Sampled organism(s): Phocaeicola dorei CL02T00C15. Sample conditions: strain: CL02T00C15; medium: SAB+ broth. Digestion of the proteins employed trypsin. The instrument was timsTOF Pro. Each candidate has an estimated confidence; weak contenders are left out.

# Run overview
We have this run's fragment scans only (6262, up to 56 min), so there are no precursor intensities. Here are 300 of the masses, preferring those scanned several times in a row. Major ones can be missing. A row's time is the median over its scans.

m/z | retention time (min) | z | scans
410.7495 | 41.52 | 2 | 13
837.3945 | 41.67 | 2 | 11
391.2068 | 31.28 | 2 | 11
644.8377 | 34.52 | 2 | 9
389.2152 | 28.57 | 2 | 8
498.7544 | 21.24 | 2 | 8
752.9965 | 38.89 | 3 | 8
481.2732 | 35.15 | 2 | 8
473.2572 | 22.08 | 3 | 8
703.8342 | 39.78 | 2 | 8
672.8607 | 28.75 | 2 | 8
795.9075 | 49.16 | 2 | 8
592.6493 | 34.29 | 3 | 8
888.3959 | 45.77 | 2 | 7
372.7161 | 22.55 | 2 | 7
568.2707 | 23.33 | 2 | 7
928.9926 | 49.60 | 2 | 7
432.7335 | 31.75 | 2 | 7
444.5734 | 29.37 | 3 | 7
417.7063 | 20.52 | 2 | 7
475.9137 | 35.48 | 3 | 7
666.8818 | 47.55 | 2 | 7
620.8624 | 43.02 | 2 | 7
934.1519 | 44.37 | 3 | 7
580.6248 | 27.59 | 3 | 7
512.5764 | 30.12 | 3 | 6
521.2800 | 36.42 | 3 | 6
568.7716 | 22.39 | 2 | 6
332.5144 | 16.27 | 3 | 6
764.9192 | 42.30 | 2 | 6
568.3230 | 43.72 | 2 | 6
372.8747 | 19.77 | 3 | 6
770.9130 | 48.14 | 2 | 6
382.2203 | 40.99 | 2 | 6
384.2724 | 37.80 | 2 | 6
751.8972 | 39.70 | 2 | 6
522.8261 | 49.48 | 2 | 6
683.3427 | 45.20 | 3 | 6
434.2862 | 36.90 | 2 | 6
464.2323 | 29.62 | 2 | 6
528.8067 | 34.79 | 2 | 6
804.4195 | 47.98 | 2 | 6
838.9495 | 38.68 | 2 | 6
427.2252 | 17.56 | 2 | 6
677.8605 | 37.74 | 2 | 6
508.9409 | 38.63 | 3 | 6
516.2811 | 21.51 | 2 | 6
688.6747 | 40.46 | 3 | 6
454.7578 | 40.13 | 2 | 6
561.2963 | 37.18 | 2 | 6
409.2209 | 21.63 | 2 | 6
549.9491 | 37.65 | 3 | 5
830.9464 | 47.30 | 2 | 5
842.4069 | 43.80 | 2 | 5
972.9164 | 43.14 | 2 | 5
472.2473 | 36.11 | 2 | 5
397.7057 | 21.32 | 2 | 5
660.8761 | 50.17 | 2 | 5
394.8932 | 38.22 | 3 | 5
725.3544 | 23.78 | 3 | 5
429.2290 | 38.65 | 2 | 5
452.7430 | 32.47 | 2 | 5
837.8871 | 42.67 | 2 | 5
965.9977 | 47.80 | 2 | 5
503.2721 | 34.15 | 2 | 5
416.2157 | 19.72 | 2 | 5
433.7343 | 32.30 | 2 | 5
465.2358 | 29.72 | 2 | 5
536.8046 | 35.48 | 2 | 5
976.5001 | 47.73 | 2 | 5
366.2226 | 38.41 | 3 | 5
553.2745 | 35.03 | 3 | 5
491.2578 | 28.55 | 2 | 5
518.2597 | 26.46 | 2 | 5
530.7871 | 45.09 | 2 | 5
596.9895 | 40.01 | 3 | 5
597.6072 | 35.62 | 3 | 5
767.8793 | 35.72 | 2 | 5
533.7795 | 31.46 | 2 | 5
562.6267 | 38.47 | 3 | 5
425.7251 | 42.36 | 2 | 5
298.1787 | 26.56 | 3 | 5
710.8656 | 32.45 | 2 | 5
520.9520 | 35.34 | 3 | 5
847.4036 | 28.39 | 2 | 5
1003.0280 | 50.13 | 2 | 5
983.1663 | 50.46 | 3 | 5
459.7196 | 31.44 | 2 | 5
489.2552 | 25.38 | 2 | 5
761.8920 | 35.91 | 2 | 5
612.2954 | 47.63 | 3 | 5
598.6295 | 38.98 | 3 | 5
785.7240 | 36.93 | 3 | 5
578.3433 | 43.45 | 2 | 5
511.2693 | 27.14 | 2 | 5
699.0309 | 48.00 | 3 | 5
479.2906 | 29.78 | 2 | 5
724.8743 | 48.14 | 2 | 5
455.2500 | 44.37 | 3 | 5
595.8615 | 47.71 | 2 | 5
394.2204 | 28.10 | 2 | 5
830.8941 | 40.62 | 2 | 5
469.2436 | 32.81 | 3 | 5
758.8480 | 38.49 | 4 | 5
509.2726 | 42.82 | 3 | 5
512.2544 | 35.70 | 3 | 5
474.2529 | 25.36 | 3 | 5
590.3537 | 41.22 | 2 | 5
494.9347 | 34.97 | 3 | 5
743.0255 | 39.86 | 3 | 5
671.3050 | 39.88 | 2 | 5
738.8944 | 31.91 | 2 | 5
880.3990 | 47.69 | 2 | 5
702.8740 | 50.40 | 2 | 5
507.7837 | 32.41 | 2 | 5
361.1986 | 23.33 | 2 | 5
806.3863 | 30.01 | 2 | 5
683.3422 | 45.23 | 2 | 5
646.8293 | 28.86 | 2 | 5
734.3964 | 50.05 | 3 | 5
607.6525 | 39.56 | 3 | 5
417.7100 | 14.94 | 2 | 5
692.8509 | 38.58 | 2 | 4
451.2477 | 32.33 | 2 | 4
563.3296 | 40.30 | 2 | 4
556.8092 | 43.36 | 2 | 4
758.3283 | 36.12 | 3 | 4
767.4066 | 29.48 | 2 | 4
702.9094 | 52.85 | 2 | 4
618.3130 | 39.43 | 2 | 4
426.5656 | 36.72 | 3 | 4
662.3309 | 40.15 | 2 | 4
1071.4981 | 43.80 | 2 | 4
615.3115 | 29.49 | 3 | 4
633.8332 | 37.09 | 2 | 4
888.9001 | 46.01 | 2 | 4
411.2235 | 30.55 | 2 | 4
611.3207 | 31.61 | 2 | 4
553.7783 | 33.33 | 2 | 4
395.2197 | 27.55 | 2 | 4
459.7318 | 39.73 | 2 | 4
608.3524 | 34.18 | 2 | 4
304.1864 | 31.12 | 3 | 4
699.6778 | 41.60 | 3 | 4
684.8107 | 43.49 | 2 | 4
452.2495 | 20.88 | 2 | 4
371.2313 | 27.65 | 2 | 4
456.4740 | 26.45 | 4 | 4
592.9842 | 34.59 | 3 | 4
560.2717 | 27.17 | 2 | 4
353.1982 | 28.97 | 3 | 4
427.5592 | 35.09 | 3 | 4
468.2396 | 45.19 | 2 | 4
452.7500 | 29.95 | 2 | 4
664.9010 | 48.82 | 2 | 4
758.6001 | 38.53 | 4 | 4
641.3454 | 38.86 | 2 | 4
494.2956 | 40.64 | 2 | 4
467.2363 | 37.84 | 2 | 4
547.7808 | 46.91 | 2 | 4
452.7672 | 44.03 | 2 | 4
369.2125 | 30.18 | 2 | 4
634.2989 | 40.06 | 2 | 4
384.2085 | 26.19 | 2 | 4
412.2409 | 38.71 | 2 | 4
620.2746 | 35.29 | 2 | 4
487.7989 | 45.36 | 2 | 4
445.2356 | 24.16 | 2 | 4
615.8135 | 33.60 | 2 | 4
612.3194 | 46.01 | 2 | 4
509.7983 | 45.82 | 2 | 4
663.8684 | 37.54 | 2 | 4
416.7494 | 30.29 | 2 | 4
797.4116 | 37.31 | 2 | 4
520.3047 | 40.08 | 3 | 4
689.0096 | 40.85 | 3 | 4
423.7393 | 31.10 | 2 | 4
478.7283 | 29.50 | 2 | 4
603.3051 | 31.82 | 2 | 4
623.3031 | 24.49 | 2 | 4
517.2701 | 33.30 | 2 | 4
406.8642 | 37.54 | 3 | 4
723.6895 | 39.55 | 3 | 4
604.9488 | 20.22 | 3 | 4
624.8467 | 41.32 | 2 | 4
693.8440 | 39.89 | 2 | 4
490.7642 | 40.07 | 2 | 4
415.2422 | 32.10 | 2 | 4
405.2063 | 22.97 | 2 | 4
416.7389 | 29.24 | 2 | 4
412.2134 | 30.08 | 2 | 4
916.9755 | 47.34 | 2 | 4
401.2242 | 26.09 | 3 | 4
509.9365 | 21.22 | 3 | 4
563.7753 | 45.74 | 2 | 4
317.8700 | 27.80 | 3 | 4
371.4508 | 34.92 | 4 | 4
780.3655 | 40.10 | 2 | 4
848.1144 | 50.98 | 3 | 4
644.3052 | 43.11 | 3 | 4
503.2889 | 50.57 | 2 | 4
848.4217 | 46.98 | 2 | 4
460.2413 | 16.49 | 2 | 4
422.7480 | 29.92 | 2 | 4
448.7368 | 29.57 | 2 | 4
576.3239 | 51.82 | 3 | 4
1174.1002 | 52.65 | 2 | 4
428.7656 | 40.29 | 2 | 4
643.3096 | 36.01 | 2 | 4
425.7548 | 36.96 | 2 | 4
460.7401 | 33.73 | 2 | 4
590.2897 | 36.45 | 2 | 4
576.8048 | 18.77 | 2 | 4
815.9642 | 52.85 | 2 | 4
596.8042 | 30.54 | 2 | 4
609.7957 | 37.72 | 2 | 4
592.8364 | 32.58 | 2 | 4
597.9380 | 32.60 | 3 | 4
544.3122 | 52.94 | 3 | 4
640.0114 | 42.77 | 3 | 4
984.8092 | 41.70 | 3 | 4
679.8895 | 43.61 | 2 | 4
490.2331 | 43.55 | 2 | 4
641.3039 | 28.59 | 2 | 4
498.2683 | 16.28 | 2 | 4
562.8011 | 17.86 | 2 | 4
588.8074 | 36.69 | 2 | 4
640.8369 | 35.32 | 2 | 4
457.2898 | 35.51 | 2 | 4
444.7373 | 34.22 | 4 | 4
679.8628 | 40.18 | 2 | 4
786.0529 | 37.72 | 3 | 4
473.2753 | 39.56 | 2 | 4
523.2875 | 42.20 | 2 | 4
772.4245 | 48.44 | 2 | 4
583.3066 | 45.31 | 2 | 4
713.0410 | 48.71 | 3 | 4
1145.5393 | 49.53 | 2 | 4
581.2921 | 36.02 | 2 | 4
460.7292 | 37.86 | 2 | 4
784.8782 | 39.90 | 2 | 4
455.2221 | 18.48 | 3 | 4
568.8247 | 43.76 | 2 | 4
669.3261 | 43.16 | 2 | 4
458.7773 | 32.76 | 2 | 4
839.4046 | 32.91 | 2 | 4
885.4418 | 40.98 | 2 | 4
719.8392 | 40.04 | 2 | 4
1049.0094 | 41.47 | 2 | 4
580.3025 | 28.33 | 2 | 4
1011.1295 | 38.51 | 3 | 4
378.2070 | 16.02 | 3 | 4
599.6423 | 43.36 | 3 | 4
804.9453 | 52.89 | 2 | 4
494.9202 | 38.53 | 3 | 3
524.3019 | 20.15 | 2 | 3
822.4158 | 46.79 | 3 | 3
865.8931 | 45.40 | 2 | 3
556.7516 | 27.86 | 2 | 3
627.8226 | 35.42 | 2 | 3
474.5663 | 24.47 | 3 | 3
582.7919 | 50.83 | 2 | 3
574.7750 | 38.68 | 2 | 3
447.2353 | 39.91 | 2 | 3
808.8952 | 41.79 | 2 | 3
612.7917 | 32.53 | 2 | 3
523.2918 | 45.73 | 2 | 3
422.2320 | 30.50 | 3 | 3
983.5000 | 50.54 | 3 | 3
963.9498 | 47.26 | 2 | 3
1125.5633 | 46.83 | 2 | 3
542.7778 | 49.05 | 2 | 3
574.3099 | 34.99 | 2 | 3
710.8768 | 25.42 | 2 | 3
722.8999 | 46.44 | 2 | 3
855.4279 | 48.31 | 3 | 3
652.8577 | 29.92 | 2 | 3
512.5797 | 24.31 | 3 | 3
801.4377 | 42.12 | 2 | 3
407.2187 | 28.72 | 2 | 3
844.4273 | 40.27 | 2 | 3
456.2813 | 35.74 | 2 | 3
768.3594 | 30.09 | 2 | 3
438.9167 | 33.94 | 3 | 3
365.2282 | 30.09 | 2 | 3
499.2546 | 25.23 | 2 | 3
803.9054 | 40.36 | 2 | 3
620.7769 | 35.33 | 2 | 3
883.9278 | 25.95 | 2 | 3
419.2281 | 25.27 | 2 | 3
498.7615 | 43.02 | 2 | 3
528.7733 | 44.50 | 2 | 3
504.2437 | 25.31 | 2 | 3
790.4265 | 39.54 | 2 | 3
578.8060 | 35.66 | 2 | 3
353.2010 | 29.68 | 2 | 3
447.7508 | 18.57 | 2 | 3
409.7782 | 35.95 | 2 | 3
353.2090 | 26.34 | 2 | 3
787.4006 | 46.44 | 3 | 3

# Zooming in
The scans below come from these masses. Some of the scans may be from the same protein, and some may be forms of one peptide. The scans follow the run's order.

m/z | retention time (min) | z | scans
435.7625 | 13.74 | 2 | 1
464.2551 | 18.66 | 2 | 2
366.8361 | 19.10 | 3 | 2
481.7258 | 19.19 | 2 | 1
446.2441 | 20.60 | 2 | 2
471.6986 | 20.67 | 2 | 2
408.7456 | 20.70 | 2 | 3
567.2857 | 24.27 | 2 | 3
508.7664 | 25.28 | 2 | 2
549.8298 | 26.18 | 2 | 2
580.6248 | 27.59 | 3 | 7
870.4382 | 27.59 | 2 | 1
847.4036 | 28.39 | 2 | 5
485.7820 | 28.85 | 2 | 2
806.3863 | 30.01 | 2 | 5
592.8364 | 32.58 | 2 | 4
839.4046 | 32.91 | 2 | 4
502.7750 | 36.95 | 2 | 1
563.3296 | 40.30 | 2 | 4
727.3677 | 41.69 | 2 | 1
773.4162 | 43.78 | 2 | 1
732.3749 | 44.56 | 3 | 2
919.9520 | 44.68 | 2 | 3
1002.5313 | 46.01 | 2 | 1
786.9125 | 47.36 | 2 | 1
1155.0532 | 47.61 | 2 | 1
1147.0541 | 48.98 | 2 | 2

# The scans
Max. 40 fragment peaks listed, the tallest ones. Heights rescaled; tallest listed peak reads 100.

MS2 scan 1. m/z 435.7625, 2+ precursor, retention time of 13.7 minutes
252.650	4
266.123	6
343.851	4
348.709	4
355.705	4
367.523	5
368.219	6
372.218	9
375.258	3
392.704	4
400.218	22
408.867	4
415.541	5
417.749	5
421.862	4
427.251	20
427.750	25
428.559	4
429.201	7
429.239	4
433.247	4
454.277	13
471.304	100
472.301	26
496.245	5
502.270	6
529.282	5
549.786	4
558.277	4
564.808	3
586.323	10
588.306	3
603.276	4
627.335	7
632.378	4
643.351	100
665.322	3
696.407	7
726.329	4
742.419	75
Peptide: KVGDPAKR
Estimated confidence: confident, 99%
Protein: Chaperone protein DnaK (dnaK, A0A076IPJ1)
Peak identities:
  471.30 y4
  586.32 y5
  643.35 y6
  742.42 y7
  400.22 b4
  696.41 b7
  348.71 b7^2
  454.28 y4-NH3
  427.25 precursor-NH3^2

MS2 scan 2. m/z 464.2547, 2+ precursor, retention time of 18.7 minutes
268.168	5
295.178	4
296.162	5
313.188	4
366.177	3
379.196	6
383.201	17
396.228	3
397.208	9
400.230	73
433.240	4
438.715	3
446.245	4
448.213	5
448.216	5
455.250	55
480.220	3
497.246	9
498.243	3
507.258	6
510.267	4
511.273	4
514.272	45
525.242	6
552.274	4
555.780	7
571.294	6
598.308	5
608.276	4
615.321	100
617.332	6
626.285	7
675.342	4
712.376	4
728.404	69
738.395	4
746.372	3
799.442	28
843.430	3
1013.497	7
Peptide: QAITNPQR
Estimated confidence: confident, 99%
Protein: Chaperone protein DnaK (dnaK, A0A076IPJ1)
Peak identities:
  400.23 y3
  514.27 y4
  615.32 y5
  728.40 y6
  799.44 y7
  313.19 b3
  383.20 y3-NH3
  497.25 y4-NH3
  295.18 b3-H2O
  296.16 b3-NH3
  396.23 b4-H2O
  397.21 b4-NH3
  510.27 b5-H2O
  455.25 precursor-H2O^2

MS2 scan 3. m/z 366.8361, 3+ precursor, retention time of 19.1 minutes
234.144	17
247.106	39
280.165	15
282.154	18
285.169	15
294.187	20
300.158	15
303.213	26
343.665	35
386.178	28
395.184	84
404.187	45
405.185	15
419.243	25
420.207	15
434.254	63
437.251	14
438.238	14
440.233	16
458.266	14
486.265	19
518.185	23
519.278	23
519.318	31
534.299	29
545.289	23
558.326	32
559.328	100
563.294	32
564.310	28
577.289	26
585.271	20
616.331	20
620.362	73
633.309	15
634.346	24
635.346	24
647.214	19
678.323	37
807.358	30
Peptide: QYEDEMKR
Estimated confidence: confident, 99%
Protein: OmpH family outer membrane protein (FSA04_16420, A0A5C6K6X2)
Peak identities:
  303.21 y2
  434.25 y3
  563.29 y4
  282.15 y4^2
  678.32 y5
  807.36 y6
  404.19 y6^2
  545.29 y4-H2O
  395.18 y6-H2O^2
  518.19 b4-H2O

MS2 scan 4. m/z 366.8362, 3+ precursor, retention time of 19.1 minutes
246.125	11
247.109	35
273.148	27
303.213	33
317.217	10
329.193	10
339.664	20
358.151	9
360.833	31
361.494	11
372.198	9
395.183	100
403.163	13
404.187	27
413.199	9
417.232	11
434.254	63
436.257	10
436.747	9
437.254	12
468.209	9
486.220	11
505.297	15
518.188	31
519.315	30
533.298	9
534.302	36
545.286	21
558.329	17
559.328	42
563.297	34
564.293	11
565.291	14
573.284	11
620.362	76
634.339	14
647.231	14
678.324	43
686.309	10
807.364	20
The same precursor as scan 3 and at about the same time. Recurring here: scan 3's y2, y3, y4, y5, y6 and y6^2.
Peptide: QYEDEMKR
Estimated confidence: confident, 99%
Protein: OmpH family outer membrane protein (FSA04_16420, A0A5C6K6X2)
Peak identities:
  303.21 y2
  434.25 y3
  563.30 y4
  678.32 y5
  339.66 y5^2
  807.36 y6
  404.19 y6^2
  417.23 y3-NH3
  545.29 y4-H2O
  273.15 y4-H2O^2
  395.18 y6-H2O^2
  403.16 b3-H2O
  518.19 b4-H2O
  647.23 b5-H2O
  360.83 precursor-H2O^3

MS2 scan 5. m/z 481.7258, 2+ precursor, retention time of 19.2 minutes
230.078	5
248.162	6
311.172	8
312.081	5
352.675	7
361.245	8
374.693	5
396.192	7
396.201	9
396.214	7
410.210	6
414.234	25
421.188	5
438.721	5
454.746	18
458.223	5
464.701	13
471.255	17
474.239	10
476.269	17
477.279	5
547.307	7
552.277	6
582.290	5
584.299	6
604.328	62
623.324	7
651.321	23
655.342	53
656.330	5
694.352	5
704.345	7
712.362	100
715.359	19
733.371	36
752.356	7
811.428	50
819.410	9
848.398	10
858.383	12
Peptide: NDEGADLTK
Estimated confidence: confident, 99%
Protein: Chaperone protein DnaK (dnaK, A0A076IPJ1)
Peak identities:
  248.16 y2
  361.25 y3
  476.27 y4
  547.31 y5
  604.33 y6
  733.37 y7
  848.40 y8
  230.08 b2
  715.36 y7-H2O

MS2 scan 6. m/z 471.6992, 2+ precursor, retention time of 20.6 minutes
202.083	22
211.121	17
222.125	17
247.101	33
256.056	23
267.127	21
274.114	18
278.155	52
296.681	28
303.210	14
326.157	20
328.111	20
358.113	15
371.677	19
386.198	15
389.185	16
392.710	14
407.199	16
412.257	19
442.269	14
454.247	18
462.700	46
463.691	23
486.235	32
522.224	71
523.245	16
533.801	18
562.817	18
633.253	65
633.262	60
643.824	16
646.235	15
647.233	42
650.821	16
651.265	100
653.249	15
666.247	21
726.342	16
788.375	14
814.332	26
Against scan 3, the neutral mass is about 156.10 Da lighter. Moved by the same mass: scan 3's y3 to 278.16 (y2 here), y4 to 407.20 (y3 here), y5 to 522.22 (y4 here), y6 to 651.27 (y5 here).
Peptide: QYEDEMK
Estimated confidence: confident, 99%
Protein: OmpH family outer membrane protein (FSA04_16420, A0A5C6K6X2)
Peak identities:
  278.16 y2
  407.20 y3
  522.22 y4
  651.27 y5
  814.33 y6
  389.19 y3-H2O
  633.25 y5-H2O
  647.23 b5-H2O
  462.70 precursor-H2O^2

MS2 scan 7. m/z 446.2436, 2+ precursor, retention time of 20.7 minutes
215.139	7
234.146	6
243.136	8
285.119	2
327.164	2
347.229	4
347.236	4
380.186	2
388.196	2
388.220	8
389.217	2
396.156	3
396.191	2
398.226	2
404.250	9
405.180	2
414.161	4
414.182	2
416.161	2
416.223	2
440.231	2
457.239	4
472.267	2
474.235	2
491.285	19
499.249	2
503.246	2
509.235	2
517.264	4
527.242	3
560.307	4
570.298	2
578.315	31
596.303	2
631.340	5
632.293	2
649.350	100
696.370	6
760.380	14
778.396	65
Peptide: IEASSGLSK
Estimated confidence: confident, 99%
Protein: Chaperone protein DnaK (dnaK, A0A076IPJ1)
Peak identities:
  234.15 y2
  347.23 y3
  404.25 y4
  491.29 y5
  578.32 y6
  649.35 y7
  778.40 y8
  243.14 b2
  560.31 y6-H2O
  631.34 y7-H2O
  760.38 y8-H2O
  527.24 b6-H2O
  215.14 a2

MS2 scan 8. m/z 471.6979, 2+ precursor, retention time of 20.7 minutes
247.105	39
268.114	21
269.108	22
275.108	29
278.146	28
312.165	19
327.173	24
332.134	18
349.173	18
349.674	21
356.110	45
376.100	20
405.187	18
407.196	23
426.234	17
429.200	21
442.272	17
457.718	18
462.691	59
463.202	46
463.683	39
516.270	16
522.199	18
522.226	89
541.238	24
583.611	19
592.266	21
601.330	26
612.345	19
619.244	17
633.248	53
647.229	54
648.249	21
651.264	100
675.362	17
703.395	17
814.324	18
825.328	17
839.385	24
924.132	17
Same precursor as scan 6 and at about the same time. Shared peaks include scan 6's y3, y4, y5 and y6.
Peptide: QYEDEMK
Estimated confidence: confident, 99%
Protein: OmpH family outer membrane protein (FSA04_16420, A0A5C6K6X2)
Peak identities:
  407.20 y3
  522.23 y4
  651.26 y5
  814.32 y6
  633.25 y5-H2O
  275.11 b2-NH3
  647.23 b5-H2O
  462.69 precursor-H2O^2

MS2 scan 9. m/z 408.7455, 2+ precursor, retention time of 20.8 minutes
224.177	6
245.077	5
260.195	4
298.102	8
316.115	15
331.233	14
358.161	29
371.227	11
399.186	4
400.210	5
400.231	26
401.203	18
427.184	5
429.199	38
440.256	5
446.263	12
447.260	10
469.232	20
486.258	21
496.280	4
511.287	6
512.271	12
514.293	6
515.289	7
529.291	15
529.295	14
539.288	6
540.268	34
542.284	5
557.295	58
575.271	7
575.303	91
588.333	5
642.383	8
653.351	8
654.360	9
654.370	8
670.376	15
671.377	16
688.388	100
Peptide: KIEDAIK
Estimated confidence: confident, 99%
Protein: OmpH family outer membrane protein (FSA04_16420, A0A5C6K6X2)
Peak identities:
  260.20 y2
  331.23 y3
  446.26 y4
  575.30 y5
  688.39 y6
  371.23 b3
  486.26 b4
  557.30 b5
  670.38 b6
  224.18 b2-H2O
  469.23 b4-NH3
  539.29 b5-H2O
  540.27 b5-NH3
  653.35 b6-NH3
  529.30 a5
  642.38 a6
  400.23 precursor-NH3^2
  245.08 int(ED)
  298.10 int(EDA-H2O)
  316.12 int(EDA)
  358.16 int(IED)
  429.20 int(IEDA)

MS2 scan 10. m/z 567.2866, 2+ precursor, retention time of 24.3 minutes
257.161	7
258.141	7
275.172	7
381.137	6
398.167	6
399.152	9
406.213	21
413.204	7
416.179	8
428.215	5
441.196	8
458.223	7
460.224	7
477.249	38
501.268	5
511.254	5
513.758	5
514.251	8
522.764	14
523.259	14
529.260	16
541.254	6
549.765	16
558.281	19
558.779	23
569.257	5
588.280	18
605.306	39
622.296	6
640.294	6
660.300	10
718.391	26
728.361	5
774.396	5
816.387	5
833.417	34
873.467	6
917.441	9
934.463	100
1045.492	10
Peptide: AQTDIQAMQK
Estimated confidence: confident, 99%
Protein: OmpH family outer membrane protein (FSA04_16420, A0A5C6K6X2)
Peak identities:
  275.17 y2
  406.21 y3
  477.25 y4
  605.31 y5
  718.39 y6
  833.42 y7
  934.46 y8
  416.18 b4
  529.26 b5
  728.36 b7
  257.16 y2-H2O
  258.14 y2-NH3
  460.22 y4-NH3
  588.28 y5-NH3
  816.39 y7-NH3
  917.44 y8-NH3
  1045.49 y9-NH3
  522.76 y9-H2O^2
  523.26 y9-NH3^2
  398.17 b4-H2O
  399.15 b4-NH3
  511.25 b5-H2O
  640.29 b6-NH3
  501.27 a5
  558.28 precursor-H2O^2
  558.78 precursor-NH3^2
  428.22 int(DIQA)
  458.22 int(QTDI)

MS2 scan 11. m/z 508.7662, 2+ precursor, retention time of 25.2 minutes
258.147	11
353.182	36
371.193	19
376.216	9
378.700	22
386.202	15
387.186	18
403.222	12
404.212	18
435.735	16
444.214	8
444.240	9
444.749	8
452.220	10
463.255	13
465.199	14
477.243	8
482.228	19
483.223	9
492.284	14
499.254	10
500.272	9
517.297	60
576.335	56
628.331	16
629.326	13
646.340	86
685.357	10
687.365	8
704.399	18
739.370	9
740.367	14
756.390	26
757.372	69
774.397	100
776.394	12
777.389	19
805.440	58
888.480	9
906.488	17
Peptide: ELQELQEK
Estimated confidence: confident, 99%
Protein: OmpH family outer membrane protein (FSA04_16420, A0A5C6K6X2)
Peak identities:
  404.21 y3
  517.30 y4
  646.34 y5
  774.40 y6
  444.24 y7^2
  371.19 b3
  258.15 y2-H2O
  386.20 y3-H2O
  387.19 y3-NH3
  500.27 y4-NH3
  628.33 y5-H2O
  756.39 y6-H2O
  757.37 y6-NH3
  378.70 y6-H2O^2
  435.74 y7-NH3^2
  353.18 b3-H2O
  482.23 b4-H2O

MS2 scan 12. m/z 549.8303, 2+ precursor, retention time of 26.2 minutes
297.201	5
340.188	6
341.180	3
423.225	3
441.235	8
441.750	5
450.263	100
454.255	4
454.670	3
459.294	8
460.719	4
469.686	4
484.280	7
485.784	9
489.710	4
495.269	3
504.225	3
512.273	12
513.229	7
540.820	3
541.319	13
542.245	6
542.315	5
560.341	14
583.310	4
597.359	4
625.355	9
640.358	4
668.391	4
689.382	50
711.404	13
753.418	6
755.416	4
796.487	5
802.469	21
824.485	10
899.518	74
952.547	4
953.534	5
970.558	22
Peptide: KAPIETALQK
Estimated confidence: confident, 99%
Protein: Chaperone protein DnaK (dnaK, A0A076IPJ1)
Peak identities:
  459.29 y4
  560.34 y5
  689.38 y6
  802.47 y7
  899.52 y8
  450.26 y8^2
  970.56 y9
  485.78 y9^2
  711.40 b7
  824.49 b8
  952.55 b9
  441.75 y8-NH3^2
  953.53 y9-NH3
  540.82 precursor-H2O^2
  541.32 precursor-NH3^2
  340.19 int(PIE)
  441.24 int(PIET)
  512.27 int(PIETA)
  625.36 int(PIETAL)

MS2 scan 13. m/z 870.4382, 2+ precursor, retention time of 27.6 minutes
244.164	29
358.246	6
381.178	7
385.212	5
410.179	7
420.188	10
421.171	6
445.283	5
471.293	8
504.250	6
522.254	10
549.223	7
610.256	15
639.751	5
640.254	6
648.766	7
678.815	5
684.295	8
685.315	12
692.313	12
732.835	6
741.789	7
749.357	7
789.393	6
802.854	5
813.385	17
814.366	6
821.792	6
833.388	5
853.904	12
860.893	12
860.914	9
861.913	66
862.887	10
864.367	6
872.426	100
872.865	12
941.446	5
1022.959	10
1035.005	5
Peptide: KYTEYQQEQANLPK
Estimated confidence: confident, 99%
Protein: OmpH family outer membrane protein (FSA04_16420, A0A5C6K6X2)
Peak identities:
  244.16 y2
  471.29 y4
  522.25 b4
  685.32 b5
  813.39 b6
  941.45 b7
  692.31 b11^2
  504.25 b4-H2O
  861.91 precursor-NH3^2
  420.19 int(YQQ)
  421.17 int(EYQ)

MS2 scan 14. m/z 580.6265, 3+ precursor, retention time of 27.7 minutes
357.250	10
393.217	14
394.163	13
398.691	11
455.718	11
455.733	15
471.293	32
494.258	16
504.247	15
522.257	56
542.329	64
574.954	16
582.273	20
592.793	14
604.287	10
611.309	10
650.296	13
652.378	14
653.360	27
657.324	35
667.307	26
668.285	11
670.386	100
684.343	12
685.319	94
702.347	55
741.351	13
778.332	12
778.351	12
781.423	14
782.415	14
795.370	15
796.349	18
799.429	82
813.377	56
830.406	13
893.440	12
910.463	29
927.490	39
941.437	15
The same neutral mass as scan 13, in a different charge state and at about the same time. The peaks in common include scan 13's b4, b5, b6, b7 and y4.
Peptide: KYTEYQQEQANLPK
Estimated confidence: confident, 99%
Protein: OmpH family outer membrane protein (FSA04_16420, A0A5C6K6X2)
Peak identities:
  357.25 y3
  471.29 y4
  542.33 y5
  670.39 y6
  799.43 y7
  927.49 y8
  393.22 b3
  522.26 b4
  685.32 b5
  813.38 b6
  941.44 b7
  653.36 y6-NH3
  781.42 y7-H2O
  910.46 y8-NH3
  455.73 y8-NH3^2
  504.25 b4-H2O
  667.31 b5-H2O
  795.37 b6-H2O
  796.35 b6-NH3
  494.26 a4
  657.32 a5
  574.95 precursor-NH3^3
  394.16 int(YTE)

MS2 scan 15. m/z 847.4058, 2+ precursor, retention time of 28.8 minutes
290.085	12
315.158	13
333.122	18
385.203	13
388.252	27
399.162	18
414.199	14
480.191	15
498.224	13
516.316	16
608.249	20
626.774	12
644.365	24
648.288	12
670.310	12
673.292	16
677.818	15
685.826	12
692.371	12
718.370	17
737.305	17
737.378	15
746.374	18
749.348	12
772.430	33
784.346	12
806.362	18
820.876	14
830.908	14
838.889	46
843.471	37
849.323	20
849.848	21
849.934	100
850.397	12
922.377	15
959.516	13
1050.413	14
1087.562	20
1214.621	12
Peptide: GM[Oxidation]QFQQDAQQQLQK
Estimated confidence: confident, 99%
Protein: OmpH family outer membrane protein (FSA04_16420, A0A5C6K6X2)
Peak identities:
  388.25 y3
  516.32 y4
  644.37 y5
  772.43 y6
  843.47 y7
  1214.62 y10
  333.12 b3
  480.19 b4
  608.25 b5
  922.38 b8
  1050.41 b9
  838.89 precursor-NH3^2

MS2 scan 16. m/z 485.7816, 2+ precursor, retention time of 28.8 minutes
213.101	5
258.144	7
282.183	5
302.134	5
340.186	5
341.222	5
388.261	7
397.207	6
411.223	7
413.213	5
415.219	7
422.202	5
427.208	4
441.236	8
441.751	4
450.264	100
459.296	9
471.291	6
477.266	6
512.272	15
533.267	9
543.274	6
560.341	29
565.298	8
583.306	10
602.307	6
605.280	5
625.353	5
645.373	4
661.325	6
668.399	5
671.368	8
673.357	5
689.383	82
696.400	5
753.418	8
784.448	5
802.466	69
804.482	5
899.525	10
Compared with scan 12, the neutral mass is about 128.10 Da lighter. Shared peaks include scan 12's y4, y5, y6, y7, y8 and y8^2. Shifted by that mass: that scan's b7 to 583.31 (b6 here), b8 to 696.40 (b7 here).
Peptide: APIETALQK
Estimated confidence: confident, 99%
Protein: Chaperone protein DnaK (dnaK, A0A076IPJ1)
Peak identities:
  388.26 y3
  459.30 y4
  560.34 y5
  689.38 y6
  802.47 y7
  899.53 y8
  450.26 y8^2
  282.18 b3
  411.22 b4
  512.27 b5
  583.31 b6
  696.40 b7
  258.14 y2-NH3
  671.37 y6-H2O
  784.45 y7-H2O
  441.75 y8-NH3^2
  565.30 b6-H2O
  668.40 a7
  477.27 precursor-NH3^2
  302.13 int(ETA)
  340.19 int(PIE)
  415.22 int(IETA)
  441.24 int(PIET)
  625.35 int(PIETAL)

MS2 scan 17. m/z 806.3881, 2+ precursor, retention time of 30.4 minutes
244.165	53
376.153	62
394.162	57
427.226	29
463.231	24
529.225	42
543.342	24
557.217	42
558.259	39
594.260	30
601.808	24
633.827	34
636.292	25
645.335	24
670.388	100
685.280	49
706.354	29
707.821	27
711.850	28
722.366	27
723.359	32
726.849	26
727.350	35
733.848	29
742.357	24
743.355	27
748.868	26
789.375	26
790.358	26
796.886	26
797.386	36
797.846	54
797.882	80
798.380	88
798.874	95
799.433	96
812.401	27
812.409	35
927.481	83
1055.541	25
Compared with scan 14, the neutral mass is about 128.10 Da lighter. The peaks in common include that scan's y6, y7 and y8. Moved by the same mass: scan 14's b4 to 394.16 (b3 here), b5 to 557.22 (b4 here), b6 to 685.28 (b5 here).
Peptide: YTEYQQEQANLPK
Estimated confidence: confident, 99%
Protein: OmpH family outer membrane protein (FSA04_16420, A0A5C6K6X2)
Peak identities:
  244.17 y2
  670.39 y6
  799.43 y7
  927.48 y8
  1055.54 y9
  394.16 b3
  557.22 b4
  685.28 b5
  376.15 b3-H2O
  529.23 a4
  797.39 precursor-H2O^2
  797.88 precursor-NH3^2
  427.23 int(QANL)
  798.38 precursor-NH3^2 isotope

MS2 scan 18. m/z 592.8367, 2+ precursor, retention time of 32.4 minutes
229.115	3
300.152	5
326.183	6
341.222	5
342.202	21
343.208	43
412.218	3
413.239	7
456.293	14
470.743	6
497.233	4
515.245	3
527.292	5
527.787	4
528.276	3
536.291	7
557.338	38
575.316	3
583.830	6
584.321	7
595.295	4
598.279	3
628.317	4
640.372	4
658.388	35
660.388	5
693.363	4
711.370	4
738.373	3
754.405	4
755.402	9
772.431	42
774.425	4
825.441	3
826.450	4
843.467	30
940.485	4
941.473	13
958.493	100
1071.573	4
Peptide: LIDANTTIPAR
Estimated confidence: confident, 99%
Protein: Chaperone protein DnaK (dnaK, A0A076IPJ1)
Peak identities:
  343.21 y3
  456.29 y4
  557.34 y5
  658.39 y6
  772.43 y7
  843.47 y8
  958.49 y9
  1071.57 y10
  536.29 y10^2
  342.20 b3
  413.24 b4
  326.18 y3-NH3
  640.37 y6-H2O
  755.40 y7-NH3
  940.49 y9-H2O
  941.47 y9-NH3
  470.74 y9-H2O^2
  711.37 b7-H2O
  825.44 b8-NH3
  583.83 precursor-H2O^2
  584.32 precursor-NH3^2
  300.15 int(IDA)

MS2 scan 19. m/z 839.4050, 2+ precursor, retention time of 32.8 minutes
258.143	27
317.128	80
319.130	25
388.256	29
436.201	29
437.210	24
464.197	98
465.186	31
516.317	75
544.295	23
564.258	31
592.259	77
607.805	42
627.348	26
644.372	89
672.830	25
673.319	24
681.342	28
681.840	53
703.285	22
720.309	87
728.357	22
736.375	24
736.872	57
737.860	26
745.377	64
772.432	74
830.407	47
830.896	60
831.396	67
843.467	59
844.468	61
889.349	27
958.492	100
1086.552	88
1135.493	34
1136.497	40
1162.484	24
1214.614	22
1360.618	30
Against scan 15, this peptide measures about 16.00 Da lighter. Shared peaks include that scan's y3, y4, y5, y6, y7 and y10. Shifted by that mass: scan 15's b3 to 317.13, b4 to 464.20, b5 to 592.26.
Peptide: GMQFQQDAQQQLQK
Estimated confidence: confident, 99%
Protein: OmpH family outer membrane protein (FSA04_16420, A0A5C6K6X2)
Peak identities:
  388.26 y3
  516.32 y4
  644.37 y5
  772.43 y6
  843.47 y7
  958.49 y8
  1086.55 y9
  1214.61 y10
  607.81 y10^2
  681.34 y11^2
  745.38 y12^2
  317.13 b3
  464.20 b4
  592.26 b5
  720.31 b6
  1162.48 b10
  258.14 y2-NH3
  627.35 y5-NH3
  672.83 y11-NH3^2
  736.38 y12-H2O^2
  703.29 b6-NH3
  889.35 b8-NH3
  436.20 a4
  564.26 a5
  830.41 precursor-H2O^2
  830.90 precursor-NH3^2
  831.40 precursor-NH3^2 isotope
  844.47 y7 isotope

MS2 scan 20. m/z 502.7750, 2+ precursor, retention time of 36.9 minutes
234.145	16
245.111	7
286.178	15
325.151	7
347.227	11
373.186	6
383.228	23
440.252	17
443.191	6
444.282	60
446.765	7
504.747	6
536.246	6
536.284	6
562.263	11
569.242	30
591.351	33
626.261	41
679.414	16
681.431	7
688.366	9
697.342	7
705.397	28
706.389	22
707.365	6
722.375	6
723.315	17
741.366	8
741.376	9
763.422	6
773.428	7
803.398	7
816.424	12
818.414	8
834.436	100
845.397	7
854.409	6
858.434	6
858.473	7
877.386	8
Peptide: GIENFPISK
Estimated confidence: confident, 99%
Protein: Aspartate ammonia-lyase (E1J06_13575, A0AAX2R6A5)
Peak identities:
  234.15 y2
  347.23 y3
  444.28 y4
  591.35 y5
  705.40 y6
  834.44 y7
  858.43 b8
  688.37 y6-NH3
  816.42 y7-H2O

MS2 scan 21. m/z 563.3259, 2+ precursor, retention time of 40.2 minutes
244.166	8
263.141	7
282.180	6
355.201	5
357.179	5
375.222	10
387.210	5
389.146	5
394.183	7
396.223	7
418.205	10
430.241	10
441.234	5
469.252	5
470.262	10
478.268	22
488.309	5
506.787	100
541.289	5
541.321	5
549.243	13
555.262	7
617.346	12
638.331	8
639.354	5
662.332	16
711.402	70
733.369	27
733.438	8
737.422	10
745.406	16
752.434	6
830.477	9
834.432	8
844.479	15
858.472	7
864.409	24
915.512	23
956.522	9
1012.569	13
Peptide: IPAVQELVEK
Estimated confidence: confident, 99%
Protein: Chaperone protein DnaK (dnaK, A0A076IPJ1)
Peak identities:
  375.22 y3
  488.31 y4
  617.35 y5
  745.41 y6
  844.48 y7
  915.51 y8
  1012.57 y9
  506.79 y9^2
  282.18 b3
  357.18 int(VQE)
  396.22 int(PAVQ)
  470.26 int(VQEL)

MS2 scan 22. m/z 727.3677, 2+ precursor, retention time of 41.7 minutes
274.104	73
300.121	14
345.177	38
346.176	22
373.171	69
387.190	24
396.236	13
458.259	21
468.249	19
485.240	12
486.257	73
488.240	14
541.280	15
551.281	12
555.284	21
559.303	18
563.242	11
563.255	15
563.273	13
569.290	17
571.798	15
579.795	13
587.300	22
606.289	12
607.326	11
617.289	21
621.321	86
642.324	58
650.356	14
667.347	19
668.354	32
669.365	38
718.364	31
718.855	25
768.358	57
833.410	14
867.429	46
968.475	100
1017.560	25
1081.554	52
Peptide: SADVLTVM[Oxidation]PEFTK
Estimated confidence: confident, 99%
Protein: OmpH family outer membrane protein (FSA04_16420, A0A5C6K6X2)
Peak identities:
  621.32 y5
  768.36 y6
  867.43 y7
  968.48 y8
  1081.55 y9
  541.28 y9^2
  274.10 b3
  373.17 b4
  486.26 b5
  587.30 b6
  833.41 b8
  1017.56 y9-CH4SO
  468.25 b5-H2O
  569.29 b6-H2O
  668.35 b7-H2O
  345.18 a4
  458.26 a5
  718.36 precursor-H2O^2
  718.86 precursor-NH3^2

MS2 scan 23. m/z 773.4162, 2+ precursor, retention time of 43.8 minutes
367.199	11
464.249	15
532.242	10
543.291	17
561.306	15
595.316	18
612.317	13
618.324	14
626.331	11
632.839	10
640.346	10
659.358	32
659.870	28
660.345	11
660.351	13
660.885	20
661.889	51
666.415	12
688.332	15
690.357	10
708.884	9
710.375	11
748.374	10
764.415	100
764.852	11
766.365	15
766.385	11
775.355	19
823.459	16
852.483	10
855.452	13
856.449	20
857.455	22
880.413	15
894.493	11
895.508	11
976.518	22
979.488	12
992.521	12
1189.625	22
Peptide: EVKPLVFDLENSR
Estimated confidence: confident, 99%
Protein: Tricorn protease homolog (RVH45_21725, A0AAE4LXT0)
Peak identities:
  618.32 y5
  880.41 y7
  979.49 y8
  1189.63 y10
  595.32 y10^2
  659.36 y11^2
  708.88 y12^2
  666.42 b6
  764.42 precursor-H2O^2

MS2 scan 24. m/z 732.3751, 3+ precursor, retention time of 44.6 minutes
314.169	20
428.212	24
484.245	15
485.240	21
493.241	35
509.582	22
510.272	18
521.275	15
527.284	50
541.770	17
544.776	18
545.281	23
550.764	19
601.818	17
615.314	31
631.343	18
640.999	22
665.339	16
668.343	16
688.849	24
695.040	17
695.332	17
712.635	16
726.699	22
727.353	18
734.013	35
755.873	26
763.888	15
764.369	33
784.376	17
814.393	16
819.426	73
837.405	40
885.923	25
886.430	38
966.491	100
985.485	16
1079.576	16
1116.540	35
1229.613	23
Peptide: IDKLNQADSMIFSTENQLK
Estimated confidence: probable, 90%
Protein: Chaperone protein DnaK (dnaK, A0A076IPJ1)
Peak identities:
  631.34 y5
  819.43 y7
  966.49 y8
  1079.58 y9
  1116.54 b10
  1229.61 b11
  615.31 b11^2
  688.85 b12^2
  484.25 b9-H2O^2
  726.70 precursor-NH3^3
  485.24 int(ENQL)

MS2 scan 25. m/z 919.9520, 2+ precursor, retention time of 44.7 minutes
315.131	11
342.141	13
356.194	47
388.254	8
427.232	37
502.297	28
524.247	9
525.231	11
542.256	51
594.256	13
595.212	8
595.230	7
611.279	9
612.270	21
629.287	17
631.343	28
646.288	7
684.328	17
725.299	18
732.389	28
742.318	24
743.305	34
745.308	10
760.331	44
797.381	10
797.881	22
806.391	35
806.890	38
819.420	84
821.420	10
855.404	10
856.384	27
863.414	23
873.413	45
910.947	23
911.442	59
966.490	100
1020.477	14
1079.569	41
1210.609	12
Relative to scan 24, the neutral mass is about 356.21 Da lighter. Recurring here: scan 24's y5, y7, y8 and y9. Shifted by that mass: that scan's b10 to 760.33 (b7 here), b11 to 873.41 (b8 here).
Peptide: LNQADSMIFSTENQLK
Estimated confidence: confident, 99%
Protein: Chaperone protein DnaK (dnaK, A0A076IPJ1)
Peak identities:
  388.25 y3
  502.30 y4
  631.34 y5
  732.39 y6
  819.42 y7
  966.49 y8
  1079.57 y9
  1210.61 y10
  806.39 y14^2
  863.41 y15^2
  356.19 b3
  427.23 b4
  542.26 b5
  629.29 b6
  760.33 b7
  873.41 b8
  1020.48 b9
  797.38 y14-H2O^2
  797.88 y14-NH3^2
  524.25 b5-H2O
  525.23 b5-NH3
  611.28 b6-H2O
  612.27 b6-NH3
  742.32 b7-H2O
  743.31 b7-NH3
  855.40 b8-H2O
  856.38 b8-NH3
  910.95 precursor-H2O^2
  911.44 precursor-NH3^2
  315.13 int(QAD)
  806.89 y14^2 isotope

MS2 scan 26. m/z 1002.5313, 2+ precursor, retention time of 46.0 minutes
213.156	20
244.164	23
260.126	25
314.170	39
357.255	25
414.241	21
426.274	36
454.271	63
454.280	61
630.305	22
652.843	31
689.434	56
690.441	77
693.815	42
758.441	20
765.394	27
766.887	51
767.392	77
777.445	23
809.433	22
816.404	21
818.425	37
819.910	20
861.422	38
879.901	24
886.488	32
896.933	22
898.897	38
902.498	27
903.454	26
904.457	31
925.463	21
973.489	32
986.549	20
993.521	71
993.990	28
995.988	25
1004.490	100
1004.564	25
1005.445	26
Peptide: IVASTPEYGTVTAEDIIPK
Estimated confidence: probable, 90%
Protein: DUF4249 domain-containing protein (CE91St7_10160, A0AA37KHF0)
Peak identities:
  244.16 y2
  357.26 y3
  886.49 y8
  766.89 y14^2
  213.16 b2
  861.42 b8
  454.27 b5-H2O
  993.52 precursor-H2O^2
  993.99 precursor-NH3^2
  767.39 y14^2 isotope

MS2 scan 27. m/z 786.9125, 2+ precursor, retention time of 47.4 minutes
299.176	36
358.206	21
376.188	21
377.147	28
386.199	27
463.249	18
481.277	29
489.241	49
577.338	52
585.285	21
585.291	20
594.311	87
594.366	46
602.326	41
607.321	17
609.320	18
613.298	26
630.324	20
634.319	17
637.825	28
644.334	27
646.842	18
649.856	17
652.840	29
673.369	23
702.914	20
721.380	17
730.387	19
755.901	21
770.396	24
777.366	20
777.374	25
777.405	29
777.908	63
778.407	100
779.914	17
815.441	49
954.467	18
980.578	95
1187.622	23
Peptide: QGLSPFQNVLDAQR
Estimated confidence: probable, 90%
Protein: TolC family protein (DWW04_15630, A0A412Z0Q1)
Peak identities:
  489.24 y4
  602.33 y5
  815.44 y7
  1187.62 y10
  594.31 y10^2
  637.83 y11^2
  299.18 b3
  386.20 b4
  630.32 b6
  585.29 y5-NH3
  463.25 y8-H2O^2
  613.30 b6-NH3
  954.47 b9-NH3
  358.21 a4
  777.91 precursor-H2O^2
  778.41 precursor-NH3^2

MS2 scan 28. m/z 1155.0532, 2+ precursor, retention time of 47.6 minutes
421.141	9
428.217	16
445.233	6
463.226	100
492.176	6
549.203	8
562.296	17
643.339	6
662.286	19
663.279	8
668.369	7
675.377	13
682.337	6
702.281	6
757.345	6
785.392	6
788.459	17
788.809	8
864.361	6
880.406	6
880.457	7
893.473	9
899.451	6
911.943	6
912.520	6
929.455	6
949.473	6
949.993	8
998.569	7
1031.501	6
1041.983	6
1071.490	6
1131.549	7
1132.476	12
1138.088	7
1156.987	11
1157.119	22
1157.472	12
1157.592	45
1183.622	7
Peptide: AM[Oxidation]SDAGLSNSDIDEVILVGGSSR
Estimated confidence: probable, 90%
Protein: Chaperone protein DnaK (dnaK, A0A076IPJ1)
Peak identities:
  463.23 y5
  562.30 y6
  675.38 y7
  788.46 y8
  421.14 b4
  492.18 b5
  549.20 b6
  662.29 b7
  998.57 y10-H2O

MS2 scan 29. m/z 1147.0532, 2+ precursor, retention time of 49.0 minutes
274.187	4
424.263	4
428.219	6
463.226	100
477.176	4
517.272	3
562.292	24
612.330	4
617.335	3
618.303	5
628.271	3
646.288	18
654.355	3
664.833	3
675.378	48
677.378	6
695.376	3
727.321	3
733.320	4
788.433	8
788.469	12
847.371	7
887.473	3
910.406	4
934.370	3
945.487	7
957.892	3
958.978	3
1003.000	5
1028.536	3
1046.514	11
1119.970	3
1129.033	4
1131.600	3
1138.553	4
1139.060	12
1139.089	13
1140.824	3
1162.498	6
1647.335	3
Against scan 28, the neutral mass is about 16.00 Da lighter. Recurring here: scan 28's y5, y6, y7 and y8. Shifted by that mass: scan 28's b7 to 646.29.
Peptide: AMSDAGLSNSDIDEVILVGGSSR
Estimated confidence: probable, 90%
Protein: Chaperone protein DnaK (dnaK, A0A076IPJ1)
Peak identities:
  463.23 y5
  562.29 y6
  675.38 y7
  788.47 y8
  1131.60 y11
  646.29 b7
  733.32 b8
  847.37 b9
  1162.50 b12
  628.27 b7-H2O
  1138.55 precursor-NH3^2

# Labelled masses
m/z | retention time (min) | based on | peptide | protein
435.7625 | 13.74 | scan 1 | KVGDPAKR | dnaK
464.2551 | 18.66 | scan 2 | QAITNPQR | dnaK
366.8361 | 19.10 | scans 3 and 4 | QYEDEMKR | OmpH family outer membrane protein (A0A5C6K6X2)
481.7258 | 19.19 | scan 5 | NDEGADLTK | dnaK
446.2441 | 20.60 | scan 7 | IEASSGLSK | dnaK
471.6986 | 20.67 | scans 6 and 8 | QYEDEMK | OmpH family outer membrane protein (A0A5C6K6X2)
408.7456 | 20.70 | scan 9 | KIEDAIK | OmpH family outer membrane protein (A0A5C6K6X2)
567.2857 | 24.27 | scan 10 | AQTDIQAMQK | OmpH family outer membrane protein (A0A5C6K6X2)
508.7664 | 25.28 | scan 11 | ELQELQEK | OmpH family outer membrane protein (A0A5C6K6X2)
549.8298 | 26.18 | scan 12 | KAPIETALQK | dnaK
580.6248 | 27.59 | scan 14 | KYTEYQQEQANLPK | OmpH family outer membrane protein (A0A5C6K6X2)
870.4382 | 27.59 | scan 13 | KYTEYQQEQANLPK | OmpH family outer membrane protein (A0A5C6K6X2)
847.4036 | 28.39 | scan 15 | GM[Oxidation]QFQQDAQQQLQK | OmpH family outer membrane protein (A0A5C6K6X2)
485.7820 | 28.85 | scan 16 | APIETALQK | dnaK
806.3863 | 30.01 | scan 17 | YTEYQQEQANLPK | OmpH family outer membrane protein (A0A5C6K6X2)
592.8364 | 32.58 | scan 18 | LIDANTTIPAR | dnaK
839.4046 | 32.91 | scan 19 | GMQFQQDAQQQLQK | OmpH family outer membrane protein (A0A5C6K6X2)
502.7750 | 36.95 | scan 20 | GIENFPISK | Aspartate ammonia-lyase (A0AAX2R6A5)
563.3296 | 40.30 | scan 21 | IPAVQELVEK | dnaK
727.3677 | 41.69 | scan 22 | SADVLTVM[Oxidation]PEFTK | OmpH family outer membrane protein (A0A5C6K6X2)
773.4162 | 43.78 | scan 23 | EVKPLVFDLENSR | Tricorn protease homolog (A0AAE4LXT0)
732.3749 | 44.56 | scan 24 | IDKLNQADSMIFSTENQLK | dnaK
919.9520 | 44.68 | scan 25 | LNQADSMIFSTENQLK | dnaK
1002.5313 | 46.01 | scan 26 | IVASTPEYGTVTAEDIIPK | DUF4249 domain-containing protein (A0AA37KHF0)
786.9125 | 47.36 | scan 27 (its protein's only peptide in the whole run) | QGLSPFQNVLDAQR | TolC family protein (A0A412Z0Q1) (rests on one peptide)
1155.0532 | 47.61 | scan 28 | AM[Oxidation]SDAGLSNSDIDEVILVGGSSR | dnaK
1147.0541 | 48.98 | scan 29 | AMSDAGLSNSDIDEVILVGGSSR | dnaK

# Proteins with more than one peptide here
- Scans 1, 2, 5, 7, 12, 16, 18, 21, 24, 25, 28 and 29: 11 peptides of Chaperone protein DnaK (dnaK, A0A076IPJ1). These scans cover residues 49-64, 240-248, 317-349, 405-415, 495-503, 527-545 and 556-565 of its 639 residues.
- Scans 3, 4, 6, 8, 9, 10, 11, 13, 14, 15, 17, 19 and 22: 9 peptides of OmpH family outer membrane protein (FSA04_16420, A0A5C6K6X2). These scans cover residues 27-57, 65-78, 87-108 and 120-126 of its 167 residues.